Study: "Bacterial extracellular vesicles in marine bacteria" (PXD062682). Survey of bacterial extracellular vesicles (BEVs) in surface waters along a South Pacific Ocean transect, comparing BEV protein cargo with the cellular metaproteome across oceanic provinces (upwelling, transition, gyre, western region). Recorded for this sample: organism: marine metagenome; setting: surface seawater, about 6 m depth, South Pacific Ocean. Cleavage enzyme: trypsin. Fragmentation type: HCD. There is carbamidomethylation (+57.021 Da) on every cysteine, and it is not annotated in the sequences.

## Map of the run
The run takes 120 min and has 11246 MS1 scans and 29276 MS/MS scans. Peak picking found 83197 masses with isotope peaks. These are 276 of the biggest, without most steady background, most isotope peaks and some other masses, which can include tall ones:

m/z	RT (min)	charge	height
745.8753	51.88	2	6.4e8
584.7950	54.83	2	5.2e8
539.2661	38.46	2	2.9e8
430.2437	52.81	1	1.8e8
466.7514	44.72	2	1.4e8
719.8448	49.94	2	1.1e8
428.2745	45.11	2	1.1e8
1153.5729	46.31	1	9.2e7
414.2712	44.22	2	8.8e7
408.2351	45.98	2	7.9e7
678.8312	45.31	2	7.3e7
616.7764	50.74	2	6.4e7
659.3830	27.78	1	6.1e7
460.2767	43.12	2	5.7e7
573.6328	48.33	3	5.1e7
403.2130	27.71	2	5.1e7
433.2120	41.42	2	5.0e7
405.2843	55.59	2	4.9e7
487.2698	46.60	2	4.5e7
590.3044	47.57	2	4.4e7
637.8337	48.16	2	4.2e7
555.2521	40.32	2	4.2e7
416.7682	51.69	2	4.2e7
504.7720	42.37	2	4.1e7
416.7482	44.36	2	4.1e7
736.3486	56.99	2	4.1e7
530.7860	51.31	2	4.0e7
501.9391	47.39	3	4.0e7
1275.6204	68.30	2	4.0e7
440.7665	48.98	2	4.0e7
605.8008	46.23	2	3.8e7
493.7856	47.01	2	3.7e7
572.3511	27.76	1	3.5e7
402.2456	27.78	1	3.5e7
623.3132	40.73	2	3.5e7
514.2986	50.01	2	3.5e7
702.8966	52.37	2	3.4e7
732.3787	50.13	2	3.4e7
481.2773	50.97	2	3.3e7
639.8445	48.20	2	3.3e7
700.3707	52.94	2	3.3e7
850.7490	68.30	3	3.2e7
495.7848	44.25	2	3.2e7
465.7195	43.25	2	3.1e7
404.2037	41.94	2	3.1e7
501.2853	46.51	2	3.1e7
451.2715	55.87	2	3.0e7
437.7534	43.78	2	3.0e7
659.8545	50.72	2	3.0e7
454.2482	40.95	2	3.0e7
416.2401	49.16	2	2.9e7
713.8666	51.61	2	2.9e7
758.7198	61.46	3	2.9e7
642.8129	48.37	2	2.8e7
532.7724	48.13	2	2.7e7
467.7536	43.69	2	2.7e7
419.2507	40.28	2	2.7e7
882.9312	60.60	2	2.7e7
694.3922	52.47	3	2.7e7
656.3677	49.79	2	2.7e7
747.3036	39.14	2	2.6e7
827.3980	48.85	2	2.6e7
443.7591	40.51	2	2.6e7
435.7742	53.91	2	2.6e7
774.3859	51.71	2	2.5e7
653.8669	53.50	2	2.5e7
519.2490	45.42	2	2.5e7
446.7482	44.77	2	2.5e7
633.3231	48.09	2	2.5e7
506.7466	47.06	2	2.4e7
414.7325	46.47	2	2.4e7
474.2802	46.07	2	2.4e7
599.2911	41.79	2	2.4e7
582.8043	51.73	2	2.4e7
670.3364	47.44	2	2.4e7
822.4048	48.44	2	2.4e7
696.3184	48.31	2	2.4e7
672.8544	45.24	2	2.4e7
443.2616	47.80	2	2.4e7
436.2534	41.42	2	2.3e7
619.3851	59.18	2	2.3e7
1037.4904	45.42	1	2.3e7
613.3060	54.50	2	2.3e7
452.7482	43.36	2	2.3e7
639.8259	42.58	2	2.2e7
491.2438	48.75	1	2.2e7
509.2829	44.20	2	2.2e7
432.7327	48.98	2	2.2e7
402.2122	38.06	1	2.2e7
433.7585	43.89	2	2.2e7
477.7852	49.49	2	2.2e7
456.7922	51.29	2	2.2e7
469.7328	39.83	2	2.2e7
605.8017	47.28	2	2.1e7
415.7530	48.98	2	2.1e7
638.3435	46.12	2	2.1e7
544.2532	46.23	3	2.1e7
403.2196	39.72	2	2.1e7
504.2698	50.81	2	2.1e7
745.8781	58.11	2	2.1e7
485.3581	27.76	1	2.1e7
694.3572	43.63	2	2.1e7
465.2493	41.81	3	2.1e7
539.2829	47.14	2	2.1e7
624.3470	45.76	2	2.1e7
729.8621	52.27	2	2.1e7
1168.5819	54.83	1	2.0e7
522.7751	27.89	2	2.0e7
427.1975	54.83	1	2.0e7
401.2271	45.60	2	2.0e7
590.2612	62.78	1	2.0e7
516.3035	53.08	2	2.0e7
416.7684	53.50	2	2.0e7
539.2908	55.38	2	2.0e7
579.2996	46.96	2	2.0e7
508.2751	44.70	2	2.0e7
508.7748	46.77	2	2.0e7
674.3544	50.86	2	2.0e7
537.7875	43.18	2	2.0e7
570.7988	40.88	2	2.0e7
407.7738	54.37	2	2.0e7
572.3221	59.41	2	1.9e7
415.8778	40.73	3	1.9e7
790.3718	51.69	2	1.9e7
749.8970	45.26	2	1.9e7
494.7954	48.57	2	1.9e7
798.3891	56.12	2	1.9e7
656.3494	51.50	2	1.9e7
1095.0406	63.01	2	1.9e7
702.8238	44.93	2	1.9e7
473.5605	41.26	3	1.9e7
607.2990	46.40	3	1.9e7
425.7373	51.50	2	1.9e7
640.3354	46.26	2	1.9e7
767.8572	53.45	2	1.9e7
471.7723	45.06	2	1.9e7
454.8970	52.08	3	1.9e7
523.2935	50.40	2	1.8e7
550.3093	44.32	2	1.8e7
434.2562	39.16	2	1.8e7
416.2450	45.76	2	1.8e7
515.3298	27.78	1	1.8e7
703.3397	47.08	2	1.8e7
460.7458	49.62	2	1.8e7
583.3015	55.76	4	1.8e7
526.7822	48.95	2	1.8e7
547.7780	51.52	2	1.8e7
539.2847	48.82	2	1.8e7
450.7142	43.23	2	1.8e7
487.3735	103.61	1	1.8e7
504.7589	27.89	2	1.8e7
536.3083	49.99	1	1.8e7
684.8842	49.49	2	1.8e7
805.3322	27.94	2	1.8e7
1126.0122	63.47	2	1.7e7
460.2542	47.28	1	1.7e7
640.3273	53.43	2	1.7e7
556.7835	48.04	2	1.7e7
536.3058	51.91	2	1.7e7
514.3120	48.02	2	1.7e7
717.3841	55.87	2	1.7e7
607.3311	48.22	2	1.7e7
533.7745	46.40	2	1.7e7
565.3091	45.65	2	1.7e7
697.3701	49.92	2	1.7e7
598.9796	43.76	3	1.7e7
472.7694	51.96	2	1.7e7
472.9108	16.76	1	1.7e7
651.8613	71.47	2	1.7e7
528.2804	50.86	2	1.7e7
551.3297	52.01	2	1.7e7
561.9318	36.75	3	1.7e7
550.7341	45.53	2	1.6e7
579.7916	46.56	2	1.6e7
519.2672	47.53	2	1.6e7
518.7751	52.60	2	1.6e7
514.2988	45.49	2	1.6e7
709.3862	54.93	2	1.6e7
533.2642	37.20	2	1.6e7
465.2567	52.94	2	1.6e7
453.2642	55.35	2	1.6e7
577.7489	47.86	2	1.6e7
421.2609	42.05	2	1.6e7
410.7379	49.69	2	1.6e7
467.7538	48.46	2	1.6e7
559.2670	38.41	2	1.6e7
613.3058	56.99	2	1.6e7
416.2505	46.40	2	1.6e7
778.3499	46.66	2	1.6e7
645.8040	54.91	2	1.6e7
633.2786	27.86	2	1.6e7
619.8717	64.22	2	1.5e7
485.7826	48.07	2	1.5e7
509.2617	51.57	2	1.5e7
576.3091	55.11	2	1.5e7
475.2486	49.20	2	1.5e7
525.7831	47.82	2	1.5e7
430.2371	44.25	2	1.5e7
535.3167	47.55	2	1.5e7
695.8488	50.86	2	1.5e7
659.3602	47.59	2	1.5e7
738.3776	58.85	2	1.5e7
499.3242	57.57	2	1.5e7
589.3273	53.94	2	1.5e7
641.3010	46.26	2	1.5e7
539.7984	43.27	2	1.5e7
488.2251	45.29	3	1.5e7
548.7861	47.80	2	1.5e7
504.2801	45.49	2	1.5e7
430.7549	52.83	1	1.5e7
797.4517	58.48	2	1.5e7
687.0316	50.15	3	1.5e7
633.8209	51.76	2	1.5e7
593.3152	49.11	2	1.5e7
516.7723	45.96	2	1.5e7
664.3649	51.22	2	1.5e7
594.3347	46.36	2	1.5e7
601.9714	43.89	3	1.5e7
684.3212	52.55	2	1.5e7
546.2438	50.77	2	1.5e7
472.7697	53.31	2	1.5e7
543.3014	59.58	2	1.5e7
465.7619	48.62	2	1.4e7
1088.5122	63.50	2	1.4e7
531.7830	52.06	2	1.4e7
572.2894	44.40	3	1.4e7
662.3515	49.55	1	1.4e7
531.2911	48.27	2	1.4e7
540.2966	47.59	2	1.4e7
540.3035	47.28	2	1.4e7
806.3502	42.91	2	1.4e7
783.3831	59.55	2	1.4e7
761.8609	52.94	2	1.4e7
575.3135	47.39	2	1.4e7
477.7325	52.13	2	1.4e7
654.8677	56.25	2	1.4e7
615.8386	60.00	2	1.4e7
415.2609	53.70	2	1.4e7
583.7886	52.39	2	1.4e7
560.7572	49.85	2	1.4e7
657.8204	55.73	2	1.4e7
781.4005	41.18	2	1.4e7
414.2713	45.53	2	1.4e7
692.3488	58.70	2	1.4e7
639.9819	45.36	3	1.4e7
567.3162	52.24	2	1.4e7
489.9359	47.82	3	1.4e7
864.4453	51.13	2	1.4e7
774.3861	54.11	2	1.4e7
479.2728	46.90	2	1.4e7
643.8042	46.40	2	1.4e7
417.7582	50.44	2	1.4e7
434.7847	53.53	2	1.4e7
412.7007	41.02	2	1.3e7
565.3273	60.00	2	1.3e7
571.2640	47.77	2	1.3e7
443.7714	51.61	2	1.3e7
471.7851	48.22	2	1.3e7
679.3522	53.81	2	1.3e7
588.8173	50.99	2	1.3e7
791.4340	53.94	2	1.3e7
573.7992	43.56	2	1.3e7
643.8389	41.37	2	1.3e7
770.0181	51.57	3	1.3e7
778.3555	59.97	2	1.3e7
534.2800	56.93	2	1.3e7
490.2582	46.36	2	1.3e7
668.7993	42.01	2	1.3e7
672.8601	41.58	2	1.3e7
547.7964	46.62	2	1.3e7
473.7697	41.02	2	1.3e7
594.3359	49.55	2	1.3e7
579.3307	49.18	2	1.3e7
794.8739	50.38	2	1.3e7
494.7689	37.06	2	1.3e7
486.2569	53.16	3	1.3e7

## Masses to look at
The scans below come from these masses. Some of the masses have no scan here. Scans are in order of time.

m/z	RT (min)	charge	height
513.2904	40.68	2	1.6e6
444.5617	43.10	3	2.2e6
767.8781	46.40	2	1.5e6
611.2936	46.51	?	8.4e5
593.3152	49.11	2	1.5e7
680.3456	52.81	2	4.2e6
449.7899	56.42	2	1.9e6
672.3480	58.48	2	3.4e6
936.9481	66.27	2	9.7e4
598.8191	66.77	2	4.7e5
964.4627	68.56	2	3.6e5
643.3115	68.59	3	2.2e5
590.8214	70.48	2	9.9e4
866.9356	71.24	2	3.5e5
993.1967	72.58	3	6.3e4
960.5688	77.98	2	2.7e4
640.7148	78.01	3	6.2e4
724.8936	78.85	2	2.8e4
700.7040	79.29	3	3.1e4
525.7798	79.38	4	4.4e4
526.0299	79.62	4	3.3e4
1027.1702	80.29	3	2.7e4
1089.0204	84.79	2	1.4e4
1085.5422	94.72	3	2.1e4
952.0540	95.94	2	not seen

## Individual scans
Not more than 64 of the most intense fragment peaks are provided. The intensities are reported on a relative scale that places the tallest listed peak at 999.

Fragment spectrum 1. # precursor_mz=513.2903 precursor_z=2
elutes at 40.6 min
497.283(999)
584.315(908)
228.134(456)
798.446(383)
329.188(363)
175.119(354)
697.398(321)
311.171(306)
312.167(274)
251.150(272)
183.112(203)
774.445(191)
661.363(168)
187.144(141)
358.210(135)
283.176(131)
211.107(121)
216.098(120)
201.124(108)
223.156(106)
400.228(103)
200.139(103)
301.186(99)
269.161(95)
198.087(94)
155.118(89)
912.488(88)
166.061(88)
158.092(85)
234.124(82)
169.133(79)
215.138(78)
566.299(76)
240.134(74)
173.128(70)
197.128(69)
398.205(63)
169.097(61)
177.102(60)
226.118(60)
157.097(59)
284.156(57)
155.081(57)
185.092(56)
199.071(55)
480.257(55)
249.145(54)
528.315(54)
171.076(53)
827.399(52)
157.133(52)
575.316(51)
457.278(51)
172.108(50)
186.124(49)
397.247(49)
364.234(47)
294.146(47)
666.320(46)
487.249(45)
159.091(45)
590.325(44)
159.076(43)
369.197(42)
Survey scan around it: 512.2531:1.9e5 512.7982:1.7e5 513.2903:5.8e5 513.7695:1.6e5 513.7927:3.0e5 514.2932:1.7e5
Call: LNTLSPAPGR (very strong)
Assignments: 175.119 (y1 +R); 400.228 (y4 +APG); 497.283 (y5 +P); 249.145 (y5^2); 584.315 (y6 +S); 798.446 (y8 +TL); 912.488 (y9 +N); 228.134 (b2 +LN); 158.092 (y1-17); 312.167 (y3-17); 480.257 (y5-17); 566.299 (y6-18); 211.107 (b2-17); 311.171 (b3-18); 200.139 (a2); 301.186 (a3); 155.081 (internal-PG); 157.097 (internal-SP-28); 169.097 (internal-PA); 173.128 (internal-LS-28); 183.112 (internal-LS-18); 185.092 (internal-SP); 187.144 (internal-TL-28); 197.128 (internal-TL-18); 198.087 (internal-NT-18); 201.124 (internal-LS); 215.138 (internal-TL); 216.098 (internal-NT); 226.118 (internal-APG)

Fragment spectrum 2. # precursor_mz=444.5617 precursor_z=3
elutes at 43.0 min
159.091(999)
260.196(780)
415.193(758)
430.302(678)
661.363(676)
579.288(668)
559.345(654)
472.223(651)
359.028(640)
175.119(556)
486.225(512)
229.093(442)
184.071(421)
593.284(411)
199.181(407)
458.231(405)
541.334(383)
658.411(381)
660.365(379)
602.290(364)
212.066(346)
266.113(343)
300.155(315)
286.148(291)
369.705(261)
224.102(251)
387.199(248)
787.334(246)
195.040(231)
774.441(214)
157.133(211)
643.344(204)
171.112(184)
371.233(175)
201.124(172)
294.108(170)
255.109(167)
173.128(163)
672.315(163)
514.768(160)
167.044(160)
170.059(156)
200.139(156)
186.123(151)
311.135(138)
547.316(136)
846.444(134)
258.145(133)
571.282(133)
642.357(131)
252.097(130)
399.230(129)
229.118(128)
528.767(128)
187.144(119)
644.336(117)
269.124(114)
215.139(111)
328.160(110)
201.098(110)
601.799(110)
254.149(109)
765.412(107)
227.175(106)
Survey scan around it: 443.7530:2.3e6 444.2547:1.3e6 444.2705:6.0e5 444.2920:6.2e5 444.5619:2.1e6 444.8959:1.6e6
Call: REEAWDRLEK (very strong)
Assignments: 660.365 (y5); 846.444 (y6 +W); 286.148 (b2 +RE); 415.193 (b3 +E); 486.225 (b4 +A); 672.315 (b5 +W); 787.334 (b6 +D); 472.223 (b7^2 +R); 528.767 (b8^2 +L); 593.284 (b9^2 +E); 258.145 (y2-18); 371.233 (y3-18); 642.357 (y5-18); 643.344 (y5-17); 514.768 (y8-18^2); 579.288 (y9-18^2); 269.124 (b2-17); 387.199 (a3); 458.231 (a4); 159.091 (immonium W)

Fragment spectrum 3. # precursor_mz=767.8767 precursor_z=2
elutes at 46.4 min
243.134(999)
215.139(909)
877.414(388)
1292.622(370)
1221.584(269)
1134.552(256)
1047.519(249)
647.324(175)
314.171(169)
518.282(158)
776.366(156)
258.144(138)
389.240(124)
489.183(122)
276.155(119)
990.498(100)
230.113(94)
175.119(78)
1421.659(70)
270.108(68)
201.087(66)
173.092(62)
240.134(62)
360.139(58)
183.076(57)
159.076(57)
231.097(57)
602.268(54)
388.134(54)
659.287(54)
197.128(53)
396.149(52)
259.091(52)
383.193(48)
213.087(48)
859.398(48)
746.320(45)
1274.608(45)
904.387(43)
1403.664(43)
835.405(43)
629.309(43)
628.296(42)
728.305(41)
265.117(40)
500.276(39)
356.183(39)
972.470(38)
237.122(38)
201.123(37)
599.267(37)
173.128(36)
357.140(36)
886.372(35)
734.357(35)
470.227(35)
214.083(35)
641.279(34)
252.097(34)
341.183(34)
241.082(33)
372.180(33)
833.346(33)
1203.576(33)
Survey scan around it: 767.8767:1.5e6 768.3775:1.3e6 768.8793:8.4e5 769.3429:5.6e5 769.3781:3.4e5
Call: IEASSGLTEEEIEK (very strong)
Assignments: 276.155 (y2 +EK); 389.240 (y3 +I); 518.282 (y4 +E); 647.324 (y5 +E); 776.366 (y6 +E); 877.414 (y7 +T); 990.498 (y8 +L); 1047.519 (y9 +G); 1134.552 (y10 +S); 1221.584 (y11 +S); 1292.622 (y12 +A); 1421.659 (y13 +E); 243.134 (b2 +IE); 314.171 (b3 +A); 258.144 (y2-18); 500.276 (y4-18); 629.309 (y5-18); 859.398 (y7-18); 1203.576 (y11-18); 1274.608 (y12-18); 1403.664 (y13-18); 383.193 (b4-18); 470.227 (b5-18); 215.139 (a2); 159.076 (internal-AS); 173.092 (internal-EA-28); 183.076 (internal-EA-18); 201.087 (internal-EA); 213.087 (internal-TE-18); 231.097 (internal-TE); 241.082 (internal-EE-18); 259.091 (internal-EE); 360.139 (internal-TEE); 388.134 (internal-EEE); 489.183 (internal-TEEE)

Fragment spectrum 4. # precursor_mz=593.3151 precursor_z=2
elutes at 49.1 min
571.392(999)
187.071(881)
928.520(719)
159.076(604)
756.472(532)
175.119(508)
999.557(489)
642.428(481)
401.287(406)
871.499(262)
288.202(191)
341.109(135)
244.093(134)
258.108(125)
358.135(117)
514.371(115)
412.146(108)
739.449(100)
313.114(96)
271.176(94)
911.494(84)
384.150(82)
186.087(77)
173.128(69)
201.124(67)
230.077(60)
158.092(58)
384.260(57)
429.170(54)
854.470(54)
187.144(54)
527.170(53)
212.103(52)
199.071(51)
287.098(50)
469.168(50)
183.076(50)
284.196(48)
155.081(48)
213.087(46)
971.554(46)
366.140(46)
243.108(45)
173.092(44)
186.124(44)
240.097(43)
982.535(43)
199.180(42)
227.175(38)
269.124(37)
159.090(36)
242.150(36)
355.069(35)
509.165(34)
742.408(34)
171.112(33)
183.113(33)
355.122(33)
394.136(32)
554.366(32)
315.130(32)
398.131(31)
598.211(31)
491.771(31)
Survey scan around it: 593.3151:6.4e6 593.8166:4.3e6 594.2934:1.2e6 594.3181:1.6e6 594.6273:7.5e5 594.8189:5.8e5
Call: GEAGDNAGILLR (very strong)
Assignments: 175.119 (y1 +R); 288.202 (y2 +L); 401.287 (y3 +L); 514.371 (y4 +I); 571.392 (y5 +G); 642.428 (y6 +A); 756.472 (y7 +N); 871.499 (y8 +D); 928.520 (y9 +G); 999.557 (y10 +A); 187.071 (b2 +GE); 258.108 (b3 +A); 315.130 (b4 +G); 158.092 (y1-17); 271.176 (y2-17); 384.260 (y3-17); 554.366 (y5-17); 739.449 (y7-17); 854.470 (y8-17); 911.494 (y9-17); 982.535 (y10-17); 491.771 (y10-17^2); 240.097 (b3-18); 412.146 (b5-18); 527.170 (b6-17); 598.211 (b7-17); 159.076 (a2); 171.112 (internal-GI); 186.087 (internal-NA); 199.180 (internal-IL-28); 227.175 (internal-IL); 230.077 (internal-DN); 242.150 (internal-AGI); 243.108 (internal-NAG); 244.093 (internal-AGD); 284.196 (internal-GIL); 287.098 (internal-GDN); 358.135 (internal-AGDN)

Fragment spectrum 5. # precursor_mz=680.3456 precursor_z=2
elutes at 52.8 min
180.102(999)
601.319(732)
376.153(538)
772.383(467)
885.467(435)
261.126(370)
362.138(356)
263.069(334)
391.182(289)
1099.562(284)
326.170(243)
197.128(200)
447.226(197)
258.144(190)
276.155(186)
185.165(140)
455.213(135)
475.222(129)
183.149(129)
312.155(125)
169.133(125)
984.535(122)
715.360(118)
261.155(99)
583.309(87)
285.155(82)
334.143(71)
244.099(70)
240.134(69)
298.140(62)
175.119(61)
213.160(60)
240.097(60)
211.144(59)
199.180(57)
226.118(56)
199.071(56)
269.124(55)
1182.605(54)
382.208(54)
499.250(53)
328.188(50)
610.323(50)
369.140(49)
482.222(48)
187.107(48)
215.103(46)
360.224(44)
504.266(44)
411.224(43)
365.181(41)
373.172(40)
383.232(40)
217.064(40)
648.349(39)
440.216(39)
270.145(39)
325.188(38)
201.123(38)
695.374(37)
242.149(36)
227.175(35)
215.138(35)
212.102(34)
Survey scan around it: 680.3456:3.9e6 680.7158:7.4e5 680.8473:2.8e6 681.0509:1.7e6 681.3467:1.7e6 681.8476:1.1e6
Call: IM(ox)DVLGNPIDEK (very strong)
Assignments: 276.155 (y2 +EK); 391.182 (y3 +D); 504.266 (y4 +I); 601.319 (y5 +P); 715.360 (y6 +N); 772.383 (y7 +G); 885.467 (y8 +L); 984.535 (y9 +V); 1099.562 (y10 +D); 261.126 (b2 +IM(ox)); 376.153 (b3 +D); 475.222 (b4 +V); 258.144 (y2-18); 373.172 (y3-18); 583.309 (y5-18); 1182.605 (y11-64); 197.128 (b2-64); 312.155 (b3-64); 411.224 (b4-64); 695.374 (b7-64); 447.226 (a4); 648.349 (p-64^2); 183.149 (internal-PI-28); 185.165 (internal-VL-28); 187.107 (internal-DV-28); 211.144 (internal-PI); 212.102 (internal-NP); 213.160 (internal-VL); 215.103 (internal-DV); 263.069 (internal-M(ox)D); 269.124 (internal-GNP); 285.155 (internal-LGN); 325.188 (internal-NPI); 326.170 (internal-PID); 328.188 (internal-DVL); 362.138 (internal-M(ox)DV); 382.208 (internal-LGNP); 440.216 (internal-NPID); 455.213 (internal-PIDE)

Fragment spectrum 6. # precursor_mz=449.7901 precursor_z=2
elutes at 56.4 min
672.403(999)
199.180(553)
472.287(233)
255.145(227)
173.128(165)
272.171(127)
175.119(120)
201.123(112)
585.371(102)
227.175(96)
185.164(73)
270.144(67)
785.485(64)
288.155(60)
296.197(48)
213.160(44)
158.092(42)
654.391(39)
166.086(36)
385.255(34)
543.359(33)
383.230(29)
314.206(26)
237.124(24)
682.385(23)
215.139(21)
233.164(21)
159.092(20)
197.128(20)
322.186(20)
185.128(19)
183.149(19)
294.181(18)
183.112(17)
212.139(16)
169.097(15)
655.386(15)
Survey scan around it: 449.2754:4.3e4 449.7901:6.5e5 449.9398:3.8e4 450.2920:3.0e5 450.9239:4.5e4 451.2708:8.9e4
Call: LISISIPR (very strong)
Assignments: 175.119 (y1 +R); 272.171 (y2 +P); 385.255 (y3 +I); 472.287 (y4 +S); 585.371 (y5 +I); 672.403 (y6 +S); 785.485 (y7 +I); 227.175 (b2 +LI); 314.206 (b3 +S); 158.092 (y1-17); 255.145 (y2-17); 654.391 (y6-18); 296.197 (b3-18); 199.180 (a2); 173.128 (internal-IS-28); 183.112 (internal-IS-18); 201.123 (internal-IS); 270.144 (internal-SIS-18); 288.155 (internal-SIS)

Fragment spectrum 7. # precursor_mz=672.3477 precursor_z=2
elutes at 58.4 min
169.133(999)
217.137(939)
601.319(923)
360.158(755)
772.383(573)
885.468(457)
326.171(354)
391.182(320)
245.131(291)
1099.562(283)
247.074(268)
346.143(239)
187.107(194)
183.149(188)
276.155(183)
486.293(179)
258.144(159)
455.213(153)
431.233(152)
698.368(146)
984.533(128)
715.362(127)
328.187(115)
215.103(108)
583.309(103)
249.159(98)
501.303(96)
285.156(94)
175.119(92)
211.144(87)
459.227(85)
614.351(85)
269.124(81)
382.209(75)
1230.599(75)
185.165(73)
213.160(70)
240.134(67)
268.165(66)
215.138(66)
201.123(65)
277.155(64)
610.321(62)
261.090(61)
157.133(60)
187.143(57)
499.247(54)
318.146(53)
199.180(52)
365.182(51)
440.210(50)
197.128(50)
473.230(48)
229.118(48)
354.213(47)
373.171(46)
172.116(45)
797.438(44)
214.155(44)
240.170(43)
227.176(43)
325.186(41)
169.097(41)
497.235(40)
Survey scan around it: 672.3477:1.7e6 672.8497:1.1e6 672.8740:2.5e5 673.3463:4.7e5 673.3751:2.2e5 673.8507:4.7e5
Compared with scan 5, this peptide measures about 16.00 Da lighter. Recurring here: scan 5's y2, y3, y5, y6, y7, y8, y9 and y10. Moved by the same mass: scan 5's b2 to 245.131, b3 to 360.158, b4 to 459.227.
Call: IMDVLGNPIDEK (very strong)
Assignments: 276.155 (y2 +EK); 391.182 (y3 +D); 601.319 (y5 +PI); 715.362 (y6 +N); 772.383 (y7 +G); 885.468 (y8 +L); 984.533 (y9 +V); 1099.562 (y10 +D); 1230.599 (y11 +M); 245.131 (b2 +IM); 360.158 (b3 +D); 459.227 (b4 +V); 258.144 (y2-18); 373.171 (y3-18); 583.309 (y5-18); 217.137 (a2); 431.233 (a4); 183.149 (internal-PI-28); 185.165 (internal-VL-28); 187.107 (internal-DV-28); 201.123 (internal-ID-28); 211.144 (internal-PI); 213.160 (internal-VL); 215.103 (internal-DV); 229.118 (internal-ID); 247.074 (internal-MD); 269.124 (internal-GNP); 285.156 (internal-LGN); 325.186 (internal-NPI); 326.171 (internal-PID); 328.187 (internal-DVL); 346.143 (internal-MDV); 382.209 (internal-LGNP); 440.210 (internal-NPID); 455.213 (internal-PIDE)

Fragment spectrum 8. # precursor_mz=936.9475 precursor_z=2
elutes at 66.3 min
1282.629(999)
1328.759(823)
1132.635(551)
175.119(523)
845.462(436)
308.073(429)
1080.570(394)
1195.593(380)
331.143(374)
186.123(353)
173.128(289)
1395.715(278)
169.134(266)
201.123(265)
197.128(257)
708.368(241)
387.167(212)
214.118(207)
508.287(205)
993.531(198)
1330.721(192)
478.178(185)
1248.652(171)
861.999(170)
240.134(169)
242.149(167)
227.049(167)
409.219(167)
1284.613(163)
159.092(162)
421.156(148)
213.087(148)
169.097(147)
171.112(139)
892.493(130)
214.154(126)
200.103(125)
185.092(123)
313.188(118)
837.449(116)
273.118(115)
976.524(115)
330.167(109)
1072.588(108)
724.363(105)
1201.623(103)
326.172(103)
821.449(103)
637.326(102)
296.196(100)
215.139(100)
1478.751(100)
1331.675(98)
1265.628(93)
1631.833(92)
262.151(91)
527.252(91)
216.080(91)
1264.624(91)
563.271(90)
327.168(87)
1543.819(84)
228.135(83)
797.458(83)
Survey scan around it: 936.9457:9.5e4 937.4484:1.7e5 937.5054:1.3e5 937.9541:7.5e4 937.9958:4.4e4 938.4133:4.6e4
Call: AVCM(ox)ISN(deam)STAIAEVFSR (very strong)
Assignments: 175.119 (y1 +R); 262.151 (y2 +S); 409.219 (y3 +F); 508.287 (y4 +V); 637.326 (y5 +E); 708.368 (y6 +A); 821.449 (y7 +I); 892.493 (y8 +A); 993.531 (y9 +T); 1080.570 (y10 +S); 1195.593 (y11 +N(deam)); 1282.629 (y12 +S); 1395.715 (y13 +I); 171.112 (b2 +AV); 331.143 (b3 +C); 478.178 (b4 +M(ox)); 1264.624 (y12-18); 1478.751 (y14-64); 421.156 (internal-CM(ox)I); 1265.628 (y12-18 isotope)

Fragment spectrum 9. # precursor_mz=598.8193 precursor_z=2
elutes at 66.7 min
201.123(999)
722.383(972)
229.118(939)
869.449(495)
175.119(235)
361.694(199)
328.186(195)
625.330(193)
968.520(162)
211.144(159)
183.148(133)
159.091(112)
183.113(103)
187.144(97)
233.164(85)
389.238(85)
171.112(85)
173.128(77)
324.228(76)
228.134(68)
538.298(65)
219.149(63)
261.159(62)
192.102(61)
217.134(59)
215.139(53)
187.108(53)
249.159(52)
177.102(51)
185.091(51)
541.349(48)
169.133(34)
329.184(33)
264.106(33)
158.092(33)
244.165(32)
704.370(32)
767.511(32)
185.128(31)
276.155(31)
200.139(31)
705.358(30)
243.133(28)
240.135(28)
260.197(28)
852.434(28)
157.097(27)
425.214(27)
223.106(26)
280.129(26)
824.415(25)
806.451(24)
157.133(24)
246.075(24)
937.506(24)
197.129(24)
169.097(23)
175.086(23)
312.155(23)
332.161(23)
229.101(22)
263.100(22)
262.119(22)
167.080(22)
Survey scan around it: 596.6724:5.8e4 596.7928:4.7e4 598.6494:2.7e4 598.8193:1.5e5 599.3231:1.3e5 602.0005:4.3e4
Call: DLVFPSLSYR (very strong)
Assignments: 175.119 (y1 +R); 425.214 (y3 +SY); 538.298 (y4 +L); 625.330 (y5 +S); 722.383 (y6 +P); 361.694 (y6^2); 869.449 (y7 +F); 968.520 (y8 +V); 229.118 (b2 +DL); 328.186 (b3 +V); 158.092 (y1-17); 704.370 (y6-18); 705.358 (y6-17); 201.123 (a2); 157.097 (internal-PS-28); 167.080 (internal-PS-18); 185.091 (internal-PS); 332.161 (internal-FPS)

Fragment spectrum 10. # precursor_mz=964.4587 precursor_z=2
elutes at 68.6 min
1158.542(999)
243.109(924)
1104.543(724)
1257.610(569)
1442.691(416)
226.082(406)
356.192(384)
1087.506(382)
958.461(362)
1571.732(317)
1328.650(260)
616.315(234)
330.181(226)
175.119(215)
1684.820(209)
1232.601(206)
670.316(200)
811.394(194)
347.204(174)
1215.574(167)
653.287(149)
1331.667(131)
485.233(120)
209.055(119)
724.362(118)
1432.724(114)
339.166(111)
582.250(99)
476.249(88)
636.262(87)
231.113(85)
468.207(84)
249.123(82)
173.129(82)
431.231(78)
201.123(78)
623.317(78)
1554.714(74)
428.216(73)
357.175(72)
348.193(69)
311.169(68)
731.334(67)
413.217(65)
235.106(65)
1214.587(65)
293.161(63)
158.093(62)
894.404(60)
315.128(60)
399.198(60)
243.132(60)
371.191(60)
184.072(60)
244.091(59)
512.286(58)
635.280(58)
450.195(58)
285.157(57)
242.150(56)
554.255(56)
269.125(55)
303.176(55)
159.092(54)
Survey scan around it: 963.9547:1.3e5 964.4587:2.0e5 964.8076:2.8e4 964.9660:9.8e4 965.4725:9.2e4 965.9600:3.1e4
Call: NQLENAVAEFSTFETAR with an M+1 precursor (strong)
Assignments: 175.119 (y1 +R); 347.204 (y3 +TA); 476.249 (y4 +E); 623.317 (y5 +F); 724.362 (y6 +T); 811.394 (y7 +S); 958.461 (y8 +F); 1087.506 (y9 +E); 1158.542 (y10 +A); 1257.610 (y11 +V); 1328.650 (y12 +A); 1442.691 (y13 +N); 1571.732 (y14 +E); 1684.820 (y15 +L); 243.109 (b2 +NQ); 356.192 (b3 +L); 485.233 (b4 +E); 670.316 (b6 +NA); 158.093 (y1-17); 330.181 (y3-17); 1554.714 (y14-17); 226.082 (b2-17); 339.166 (b3-17); 468.207 (b4-17); 582.250 (b5-17); 653.287 (b6-17); 231.113 (internal-TF-18); 235.106 (internal-FS); 242.150 (internal-QL); 243.132 (internal-LE); 244.091 (internal-EN); 249.123 (internal-TF); 285.157 (internal-NAV); 315.128 (internal-ENA); 357.175 (internal-LEN); 371.191 (internal-QLE); 428.216 (internal-LENA)

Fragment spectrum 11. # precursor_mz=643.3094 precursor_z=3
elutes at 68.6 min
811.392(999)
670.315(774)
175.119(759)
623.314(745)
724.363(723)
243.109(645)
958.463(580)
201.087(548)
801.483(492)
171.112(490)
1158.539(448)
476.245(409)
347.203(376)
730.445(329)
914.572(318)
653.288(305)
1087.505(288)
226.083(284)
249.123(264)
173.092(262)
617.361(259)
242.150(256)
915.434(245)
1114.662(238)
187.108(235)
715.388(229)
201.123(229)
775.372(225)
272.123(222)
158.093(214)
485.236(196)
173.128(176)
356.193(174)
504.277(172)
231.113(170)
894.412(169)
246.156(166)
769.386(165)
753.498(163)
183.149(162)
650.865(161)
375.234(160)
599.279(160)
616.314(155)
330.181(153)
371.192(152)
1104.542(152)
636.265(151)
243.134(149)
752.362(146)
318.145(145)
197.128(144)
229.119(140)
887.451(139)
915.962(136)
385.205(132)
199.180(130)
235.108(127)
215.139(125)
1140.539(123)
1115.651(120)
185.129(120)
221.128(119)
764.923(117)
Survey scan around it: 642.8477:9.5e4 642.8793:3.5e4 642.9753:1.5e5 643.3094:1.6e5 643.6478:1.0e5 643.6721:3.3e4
Call: NQLENAVAEFSTFETAR with an M+1 precursor (very strong)
Assignments: 175.119 (y1 +R); 246.156 (y2 +A); 347.203 (y3 +T); 476.245 (y4 +E); 623.314 (y5 +F); 724.363 (y6 +T); 811.392 (y7 +S); 958.463 (y8 +F); 1087.505 (y9 +E); 1158.539 (y10 +A); 243.109 (b2 +NQ); 356.193 (b3 +L); 485.236 (b4 +E); 599.279 (b5 +N); 670.315 (b6 +A); 769.386 (b7 +V); 158.093 (y1-17); 330.181 (y3-17); 1140.539 (y10-18); 226.083 (b2-17); 653.288 (b6-17); 752.362 (b7-17); 171.112 (internal-AV); 173.092 (internal-TA); 201.087 (internal-AE); 215.139 (internal-LE-28); 221.128 (internal-TF-28); 231.113 (internal-TF-18); 235.108 (internal-FS); 242.150 (internal-QL); 243.134 (internal-LE); 249.123 (internal-TF); 371.192 (internal-QLE)

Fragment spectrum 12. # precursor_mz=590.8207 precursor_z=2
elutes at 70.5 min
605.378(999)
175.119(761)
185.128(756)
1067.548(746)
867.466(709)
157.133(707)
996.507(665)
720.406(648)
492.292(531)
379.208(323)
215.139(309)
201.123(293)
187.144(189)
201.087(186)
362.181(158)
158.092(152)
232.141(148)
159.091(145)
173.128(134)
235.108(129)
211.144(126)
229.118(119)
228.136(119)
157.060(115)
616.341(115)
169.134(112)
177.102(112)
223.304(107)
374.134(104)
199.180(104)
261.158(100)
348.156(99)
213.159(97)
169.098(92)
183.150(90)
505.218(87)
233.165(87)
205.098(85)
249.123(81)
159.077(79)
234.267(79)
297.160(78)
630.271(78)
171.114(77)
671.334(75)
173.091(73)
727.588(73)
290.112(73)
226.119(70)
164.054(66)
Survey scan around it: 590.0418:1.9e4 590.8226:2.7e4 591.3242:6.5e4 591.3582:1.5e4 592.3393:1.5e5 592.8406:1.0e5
Call: IAEFDILFGR (weak); or IAEFDIIFGR (weak)
The sequence fits with Ile and with Leu.
Assignments, taking the likeliest candidate: 175.119 (y1 +R); 232.141 (y2 +G); 379.208 (y3 +F); 492.292 (y4 +L); 605.378 (y5 +I); 720.406 (y6 +D); 867.466 (y7 +F); 996.507 (y8 +E); 1067.548 (y9 +A); 185.128 (b2 +IA); 158.092 (y1-17); 362.181 (y3-17); 671.334 (b6-18); 157.133 (a2); 173.091 (internal-AE-28); 177.102 (internal-FG-28); 201.087 (internal-AE); 201.123 (internal-DI-28); 205.098 (internal-FG); 229.118 (internal-DI); 233.165 (internal-LF-28); 261.158 (internal-LF); 348.156 (internal-AEF)

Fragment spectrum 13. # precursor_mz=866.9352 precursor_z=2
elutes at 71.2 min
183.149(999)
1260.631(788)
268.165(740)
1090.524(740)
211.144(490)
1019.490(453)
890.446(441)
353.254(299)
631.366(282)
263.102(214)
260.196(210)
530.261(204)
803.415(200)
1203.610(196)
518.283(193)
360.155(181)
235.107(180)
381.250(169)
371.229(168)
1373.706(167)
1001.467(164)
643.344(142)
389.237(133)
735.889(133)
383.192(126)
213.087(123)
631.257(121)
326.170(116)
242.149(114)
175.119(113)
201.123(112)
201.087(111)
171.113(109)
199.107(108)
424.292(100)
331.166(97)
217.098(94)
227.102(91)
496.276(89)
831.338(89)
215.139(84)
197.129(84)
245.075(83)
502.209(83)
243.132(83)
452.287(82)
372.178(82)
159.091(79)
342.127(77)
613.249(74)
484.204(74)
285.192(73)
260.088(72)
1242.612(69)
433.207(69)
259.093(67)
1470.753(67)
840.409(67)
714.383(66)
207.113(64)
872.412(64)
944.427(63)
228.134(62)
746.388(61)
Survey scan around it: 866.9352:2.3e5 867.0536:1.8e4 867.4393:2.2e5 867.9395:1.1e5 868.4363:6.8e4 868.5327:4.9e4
Call: FDPLGLAESGDLEELK (very strong)
Assignments: 260.196 (y2 +LK); 389.237 (y3 +E); 518.283 (y4 +E); 631.366 (y5 +L); 746.388 (y6 +D); 803.415 (y7 +G); 890.446 (y8 +S); 1019.490 (y9 +E); 1090.524 (y10 +A); 1203.610 (y11 +L); 1260.631 (y12 +G); 1373.706 (y13 +L); 1470.753 (y14 +P); 735.889 (y14^2); 263.102 (b2 +FD); 360.155 (b3 +P); 530.261 (b5 +LG); 643.344 (b6 +L); 714.383 (b7 +A); 371.229 (y3-18); 1001.467 (y9-18); 1242.612 (y12-18); 235.107 (a2); 171.113 (internal-LG); 183.149 (internal-PL-28); 201.087 (internal-AE); 211.144 (internal-PL); 213.087 (internal-DP); 215.139 (internal-LE-28); 242.149 (internal-GLA); 243.132 (internal-LE); 259.093 (internal-EE); 260.088 (internal-SGD); 268.165 (internal-PLG); 326.170 (internal-DPL); 372.178 (internal-LEE); 381.250 (internal-PLGL); 383.192 (internal-DPLG); 452.287 (internal-PLGLA)

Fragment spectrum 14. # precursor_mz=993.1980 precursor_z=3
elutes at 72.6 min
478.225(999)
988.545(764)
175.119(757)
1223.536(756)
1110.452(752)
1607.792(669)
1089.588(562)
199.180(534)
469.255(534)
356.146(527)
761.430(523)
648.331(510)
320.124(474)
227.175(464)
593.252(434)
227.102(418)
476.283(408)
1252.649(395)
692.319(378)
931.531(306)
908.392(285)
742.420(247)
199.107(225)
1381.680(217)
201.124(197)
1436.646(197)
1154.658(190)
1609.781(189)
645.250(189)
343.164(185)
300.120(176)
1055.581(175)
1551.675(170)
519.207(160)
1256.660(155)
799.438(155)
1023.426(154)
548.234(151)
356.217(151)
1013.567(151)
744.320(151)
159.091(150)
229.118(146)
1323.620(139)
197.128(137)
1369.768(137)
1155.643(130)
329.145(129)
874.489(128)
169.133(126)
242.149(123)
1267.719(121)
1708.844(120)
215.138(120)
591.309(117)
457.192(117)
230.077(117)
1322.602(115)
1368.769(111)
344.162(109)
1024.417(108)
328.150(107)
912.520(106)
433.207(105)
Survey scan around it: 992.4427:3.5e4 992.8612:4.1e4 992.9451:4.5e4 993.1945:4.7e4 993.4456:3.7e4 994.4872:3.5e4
Call: LLEPVM(ox)KVEVITPEEYTGGIIGDLTSR with an M+2 precursor (very strong)
Assignments: 175.119 (y1 +R); 476.283 (y4 +LTS); 591.309 (y5 +D); 648.331 (y6 +G); 874.489 (y8 +II); 931.531 (y9 +G); 988.545 (y10 +G); 1089.588 (y11 +T); 1252.649 (y12 +Y); 1381.680 (y13 +E); 1607.792 (y15 +PE); 1708.844 (y16 +T); 227.175 (b2 +LL); 356.217 (b3 +E); 1055.581 (b9); 1154.658 (b10 +V); 1267.719 (b11 +I); 1368.769 (b12 +T); 199.180 (a2); 169.133 (internal-PV-28); 197.128 (internal-PV); 199.107 (internal-TP); 201.124 (internal-VE-28); 215.138 (internal-IT); 227.102 (internal-EP); 229.118 (internal-VE); 328.150 (internal-TPE); 344.162 (internal-PVM(ox)); 356.146 (internal-PEE); 457.192 (internal-TPEE); 519.207 (internal-PEEY); 1369.768 (b12 isotope)

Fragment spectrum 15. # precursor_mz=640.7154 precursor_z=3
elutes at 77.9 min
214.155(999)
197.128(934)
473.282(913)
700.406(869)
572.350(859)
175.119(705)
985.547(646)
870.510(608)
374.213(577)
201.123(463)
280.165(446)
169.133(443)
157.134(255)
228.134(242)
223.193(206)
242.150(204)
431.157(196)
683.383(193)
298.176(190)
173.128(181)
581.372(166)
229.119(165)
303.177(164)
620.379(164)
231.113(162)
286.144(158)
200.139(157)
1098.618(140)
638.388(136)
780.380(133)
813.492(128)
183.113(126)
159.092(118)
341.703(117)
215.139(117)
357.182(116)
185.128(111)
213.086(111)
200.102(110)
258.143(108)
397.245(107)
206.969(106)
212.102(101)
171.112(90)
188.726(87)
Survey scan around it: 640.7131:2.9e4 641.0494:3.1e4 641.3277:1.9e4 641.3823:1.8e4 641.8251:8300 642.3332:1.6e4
Call: QIPVTVLALDGLQVVAQR (very strong)
Assignments: 175.119 (y1 +R); 303.177 (y2 +Q); 374.213 (y3 +A); 473.282 (y4 +V); 572.350 (y5 +V); 700.406 (y6 +Q); 813.492 (y7 +L); 870.510 (y8 +G); 985.547 (y9 +D); 1098.618 (y10 +L); 242.150 (b2 +QI); 638.388 (b6); 357.182 (y3-17); 683.383 (y6-17); 620.379 (b6-18); 214.155 (a2); 157.134 (internal-LA-28); 169.133 (internal-PV-28); 171.112 (internal-GL); 173.128 (internal-VT-28); 183.113 (internal-VT-18); 185.128 (internal-LA); 197.128 (internal-PV); 200.102 (internal-AQ); 200.139 (internal-QV-28); 201.123 (internal-VT); 228.134 (internal-QV); 229.119 (internal-LD); 280.165 (internal-PVT-18); 298.176 (internal-PVT); 397.245 (internal-PVTV)

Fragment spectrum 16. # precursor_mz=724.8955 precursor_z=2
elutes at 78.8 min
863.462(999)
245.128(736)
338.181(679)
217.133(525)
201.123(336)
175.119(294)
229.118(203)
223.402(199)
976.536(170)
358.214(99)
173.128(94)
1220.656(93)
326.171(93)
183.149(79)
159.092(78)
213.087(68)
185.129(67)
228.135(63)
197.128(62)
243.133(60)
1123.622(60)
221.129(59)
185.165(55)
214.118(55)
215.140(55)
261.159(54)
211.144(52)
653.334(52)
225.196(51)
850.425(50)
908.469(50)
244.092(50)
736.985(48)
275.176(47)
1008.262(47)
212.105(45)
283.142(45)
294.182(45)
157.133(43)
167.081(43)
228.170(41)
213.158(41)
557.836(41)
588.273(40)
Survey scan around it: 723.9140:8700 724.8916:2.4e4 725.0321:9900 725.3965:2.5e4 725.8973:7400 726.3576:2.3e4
Call: DLPFLPLTVDYR (very strong)
Assignments: 175.119 (y1 +R); 338.181 (y2 +Y); 653.334 (y5 +TVD); 863.462 (y7 +PL); 976.536 (y8 +L); 1123.622 (y9 +F); 1220.656 (y10 +P); 229.118 (b2 +DL); 326.171 (b3 +P); 201.123 (a2); 183.149 (internal-LP-28); 197.128 (internal-LT-18); 211.144 (internal-LP); 215.140 (internal-LT); 217.133 (internal-PF-28); 245.128 (internal-PF); 261.159 (internal-FL); 358.214 (internal-LPF)

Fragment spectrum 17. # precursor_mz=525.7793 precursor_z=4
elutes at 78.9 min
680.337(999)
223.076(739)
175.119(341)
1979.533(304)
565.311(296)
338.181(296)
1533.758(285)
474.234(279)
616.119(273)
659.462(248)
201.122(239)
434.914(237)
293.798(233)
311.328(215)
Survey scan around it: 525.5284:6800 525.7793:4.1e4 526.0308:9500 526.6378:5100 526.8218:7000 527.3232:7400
Call: FRDEGKDVLLFVDNIYR with an M+1 precursor (strong)
Assignments: 175.119 (y1 +R); 338.181 (y2 +Y); 565.311 (y4 +NI); 680.337 (y5 +D); 474.234 (b8^2)

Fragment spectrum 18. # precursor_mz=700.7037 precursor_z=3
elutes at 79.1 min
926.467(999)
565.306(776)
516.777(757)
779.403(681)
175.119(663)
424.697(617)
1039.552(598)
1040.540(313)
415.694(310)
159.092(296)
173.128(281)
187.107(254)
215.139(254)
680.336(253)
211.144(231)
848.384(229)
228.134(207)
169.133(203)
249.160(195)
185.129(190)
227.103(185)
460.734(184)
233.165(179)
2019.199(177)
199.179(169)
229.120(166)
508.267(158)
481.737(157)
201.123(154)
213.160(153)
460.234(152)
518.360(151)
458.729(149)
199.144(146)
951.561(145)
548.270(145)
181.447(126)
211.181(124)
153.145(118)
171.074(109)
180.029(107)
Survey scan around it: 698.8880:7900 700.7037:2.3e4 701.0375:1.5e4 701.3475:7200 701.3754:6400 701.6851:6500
Call: FRDEGKDVLLFVDNIYR with an M+1 precursor (strong)
Assignments: 175.119 (y1 +R); 565.306 (y4 +NIY); 680.336 (y5 +D); 779.403 (y6 +V); 926.467 (y7 +F); 1039.552 (y8 +L); 848.384 (b7); 424.697 (b7^2); 415.694 (b7-18^2); 213.160 (internal-VL); 228.134 (internal-NI)

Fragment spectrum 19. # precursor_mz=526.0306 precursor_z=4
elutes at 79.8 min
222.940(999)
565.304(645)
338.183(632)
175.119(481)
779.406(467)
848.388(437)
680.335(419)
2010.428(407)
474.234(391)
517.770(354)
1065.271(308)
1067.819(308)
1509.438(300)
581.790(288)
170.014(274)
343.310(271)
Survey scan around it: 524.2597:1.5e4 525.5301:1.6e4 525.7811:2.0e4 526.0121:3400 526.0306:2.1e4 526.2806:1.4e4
Call: FRDEGKDVLLFVDNIYR with an M+2 precursor (strong)
Assignments: 175.119 (y1 +R); 338.183 (y2 +Y); 565.304 (y4 +NI); 680.335 (y5 +D); 779.406 (y6 +V); 848.388 (b7); 474.234 (b8^2 +V)

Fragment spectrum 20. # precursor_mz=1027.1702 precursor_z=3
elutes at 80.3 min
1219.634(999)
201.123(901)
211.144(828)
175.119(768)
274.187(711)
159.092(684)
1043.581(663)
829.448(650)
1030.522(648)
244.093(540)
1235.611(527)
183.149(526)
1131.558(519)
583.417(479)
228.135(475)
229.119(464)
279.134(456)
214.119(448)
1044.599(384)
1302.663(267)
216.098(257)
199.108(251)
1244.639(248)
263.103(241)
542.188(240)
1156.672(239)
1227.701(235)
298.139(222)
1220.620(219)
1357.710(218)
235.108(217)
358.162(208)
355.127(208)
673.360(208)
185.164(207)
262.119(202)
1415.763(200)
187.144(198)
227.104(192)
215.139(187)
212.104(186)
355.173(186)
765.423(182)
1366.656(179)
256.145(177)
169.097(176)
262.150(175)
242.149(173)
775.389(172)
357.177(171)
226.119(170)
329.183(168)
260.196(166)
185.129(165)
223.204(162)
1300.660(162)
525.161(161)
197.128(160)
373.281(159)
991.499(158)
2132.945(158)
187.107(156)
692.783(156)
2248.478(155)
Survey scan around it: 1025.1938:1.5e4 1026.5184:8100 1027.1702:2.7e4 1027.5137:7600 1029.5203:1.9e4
Call: no reliable match

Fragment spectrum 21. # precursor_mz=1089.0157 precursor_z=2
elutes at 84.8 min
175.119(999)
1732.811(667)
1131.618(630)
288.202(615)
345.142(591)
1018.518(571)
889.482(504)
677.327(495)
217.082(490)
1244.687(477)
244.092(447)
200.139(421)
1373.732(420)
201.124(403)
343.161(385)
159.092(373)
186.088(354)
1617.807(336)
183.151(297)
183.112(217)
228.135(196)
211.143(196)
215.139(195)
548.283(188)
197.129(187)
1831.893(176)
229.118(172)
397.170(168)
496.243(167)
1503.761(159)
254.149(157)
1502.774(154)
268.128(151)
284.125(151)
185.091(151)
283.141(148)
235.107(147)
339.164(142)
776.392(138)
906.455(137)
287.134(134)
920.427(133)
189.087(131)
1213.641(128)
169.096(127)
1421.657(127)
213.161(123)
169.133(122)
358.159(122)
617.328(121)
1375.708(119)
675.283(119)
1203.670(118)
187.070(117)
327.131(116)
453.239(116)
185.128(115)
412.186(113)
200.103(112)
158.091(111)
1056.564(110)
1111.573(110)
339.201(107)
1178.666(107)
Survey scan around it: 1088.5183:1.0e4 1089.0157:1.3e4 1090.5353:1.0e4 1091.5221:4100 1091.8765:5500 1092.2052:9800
Call: VDMVDDEELLELVEMEIR (strong)
Assignments: 175.119 (y1 +R); 288.202 (y2 +I); 548.283 (y4 +ME); 677.327 (y5 +E); 776.392 (y6 +V); 889.482 (y7 +L); 1018.518 (y8 +E); 1131.618 (y9 +L); 1244.687 (y10 +L); 1373.732 (y11 +E); 1502.774 (y12 +E); 1617.807 (y13 +D); 1732.811 (y14 +D); 1831.893 (y15 +V); 158.091 (y1-17); 201.124 (internal-VE-28); 213.161 (internal-LV); 229.118 (internal-VE)

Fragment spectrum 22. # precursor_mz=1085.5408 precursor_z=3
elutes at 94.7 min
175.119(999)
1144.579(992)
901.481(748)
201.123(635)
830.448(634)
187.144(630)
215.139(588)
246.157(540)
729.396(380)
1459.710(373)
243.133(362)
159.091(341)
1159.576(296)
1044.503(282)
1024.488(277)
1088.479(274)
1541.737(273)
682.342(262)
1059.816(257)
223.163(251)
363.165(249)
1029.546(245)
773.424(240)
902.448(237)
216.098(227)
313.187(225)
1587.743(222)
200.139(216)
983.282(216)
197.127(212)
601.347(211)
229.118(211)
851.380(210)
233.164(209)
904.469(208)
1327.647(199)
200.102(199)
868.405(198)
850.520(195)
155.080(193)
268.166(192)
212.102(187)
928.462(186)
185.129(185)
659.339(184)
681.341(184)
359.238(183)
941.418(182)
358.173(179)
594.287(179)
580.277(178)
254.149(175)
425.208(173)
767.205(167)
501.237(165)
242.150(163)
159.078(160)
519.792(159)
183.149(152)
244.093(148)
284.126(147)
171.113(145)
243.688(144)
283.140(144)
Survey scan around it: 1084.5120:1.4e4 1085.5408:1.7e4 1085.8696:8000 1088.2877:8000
Call: LELAQFAELEAFSQFASDLDQATQNQLAR (strong)
Assignments: 175.119 (y1 +R); 246.157 (y2 +A); 359.238 (y3 +L); 601.347 (y5 +NQ); 729.396 (y6 +Q); 830.448 (y7 +T); 901.481 (y8 +A); 1029.546 (y9 +Q); 1459.710 (y13); 243.133 (b2 +LE); 773.424 (b7); 902.448 (b8 +E); 1144.579 (b10 +LE); 215.139 (a2); 313.187 (internal-LAQ); 363.165 (internal-FSQ)

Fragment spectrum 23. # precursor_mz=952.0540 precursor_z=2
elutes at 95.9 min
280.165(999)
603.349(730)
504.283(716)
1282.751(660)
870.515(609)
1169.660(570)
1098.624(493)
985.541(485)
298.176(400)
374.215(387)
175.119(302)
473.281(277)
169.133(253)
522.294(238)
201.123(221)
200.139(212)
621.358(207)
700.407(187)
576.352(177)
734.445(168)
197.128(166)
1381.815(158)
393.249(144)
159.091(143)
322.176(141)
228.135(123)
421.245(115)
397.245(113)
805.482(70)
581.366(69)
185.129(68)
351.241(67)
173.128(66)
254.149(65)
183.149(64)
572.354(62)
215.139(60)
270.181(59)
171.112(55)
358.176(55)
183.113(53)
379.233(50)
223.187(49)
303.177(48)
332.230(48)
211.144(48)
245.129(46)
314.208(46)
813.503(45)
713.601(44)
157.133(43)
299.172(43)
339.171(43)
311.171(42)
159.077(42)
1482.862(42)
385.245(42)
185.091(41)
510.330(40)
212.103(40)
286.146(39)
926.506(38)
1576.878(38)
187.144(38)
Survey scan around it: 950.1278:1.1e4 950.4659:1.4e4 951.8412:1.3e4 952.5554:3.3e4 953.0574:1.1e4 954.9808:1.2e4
Against scan 15, the neutral mass is about 17.03 Da lighter. The peaks in common include scan 15's y2, y3, y4, y5, y6, y8, y9 and y10. Shifted by that mass: scan 15's b6 to 621.358.
Call: (pyro)-QIPVTVLALDGLQVVAQR (very strong)
Assignments: 175.119 (y1 +R); 303.177 (y2 +Q); 374.215 (y3 +A); 473.281 (y4 +V); 572.354 (y5 +V); 700.407 (y6 +Q); 870.515 (y8 +GL); 985.541 (y9 +D); 1098.624 (y10 +L); 1169.660 (y11 +A); 1282.751 (y12 +L); 1381.815 (y13 +V); 1482.862 (y14 +T); 322.176 (b3 +(pyro)-QIP); 421.245 (b4 +V); 522.294 (b5 +T); 621.358 (b6 +V); 734.445 (b7 +L); 805.482 (b8 +A); 504.283 (b5-18); 603.349 (b6-18); 197.128 (a2); 393.249 (a4); 157.133 (internal-LA-28); 171.112 (internal-GL); 173.128 (internal-VT-28); 183.113 (internal-VT-18); 183.149 (internal-IP-28); 185.129 (internal-LA); 200.139 (internal-QV-28); 201.123 (internal-VT); 211.144 (internal-IP); 228.135 (internal-QV); 270.181 (internal-VVA); 280.165 (internal-PVT-18); 298.176 (internal-PVT); 299.172 (internal-GLQ); 314.208 (internal-TVL); 385.245 (internal-TVLA); 397.245 (internal-PVTV); 510.330 (internal-PVTVL); 581.366 (internal-PVTVLA)

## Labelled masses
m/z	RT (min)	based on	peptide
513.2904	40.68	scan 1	LNTLSPAPGR
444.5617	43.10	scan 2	REEAWDRLEK
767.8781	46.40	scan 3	IEASSGLTEEEIEK
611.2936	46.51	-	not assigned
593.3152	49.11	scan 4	GEAGDNAGILLR
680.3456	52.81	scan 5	IM(ox)DVLGNPIDEK
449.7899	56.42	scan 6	LISISIPR
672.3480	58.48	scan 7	IMDVLGNPIDEK
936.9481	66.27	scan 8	AVCM(ox)ISN(deam)STAIAEVFSR
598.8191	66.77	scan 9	DLVFPSLSYR
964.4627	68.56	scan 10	NQLENAVAEFSTFETAR with an M+1 precursor
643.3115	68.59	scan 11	NQLENAVAEFSTFETAR with an M+1 precursor
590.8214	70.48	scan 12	IAEFDILFGR (I or L uncertain)
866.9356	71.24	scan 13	FDPLGLAESGDLEELK
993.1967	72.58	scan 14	LLEPVM(ox)KVEVITPEEYTGGIIGDLTSR with an M+2 precursor
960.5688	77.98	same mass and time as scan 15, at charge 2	QIPVTVLALDGLQVVAQR
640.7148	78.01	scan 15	QIPVTVLALDGLQVVAQR
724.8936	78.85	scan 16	DLPFLPLTVDYR
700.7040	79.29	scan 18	FRDEGKDVLLFVDNIYR with an M+1 precursor
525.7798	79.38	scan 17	FRDEGKDVLLFVDNIYR with an M+1 precursor
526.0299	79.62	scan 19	FRDEGKDVLLFVDNIYR with an M+2 precursor
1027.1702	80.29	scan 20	not assigned
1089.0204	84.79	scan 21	VDMVDDEELLELVEMEIR
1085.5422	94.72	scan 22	LELAQFAELEAFSQFASDLDQATQNQLAR
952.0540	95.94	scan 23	(pyro)-QIPVTVLALDGLQVVAQR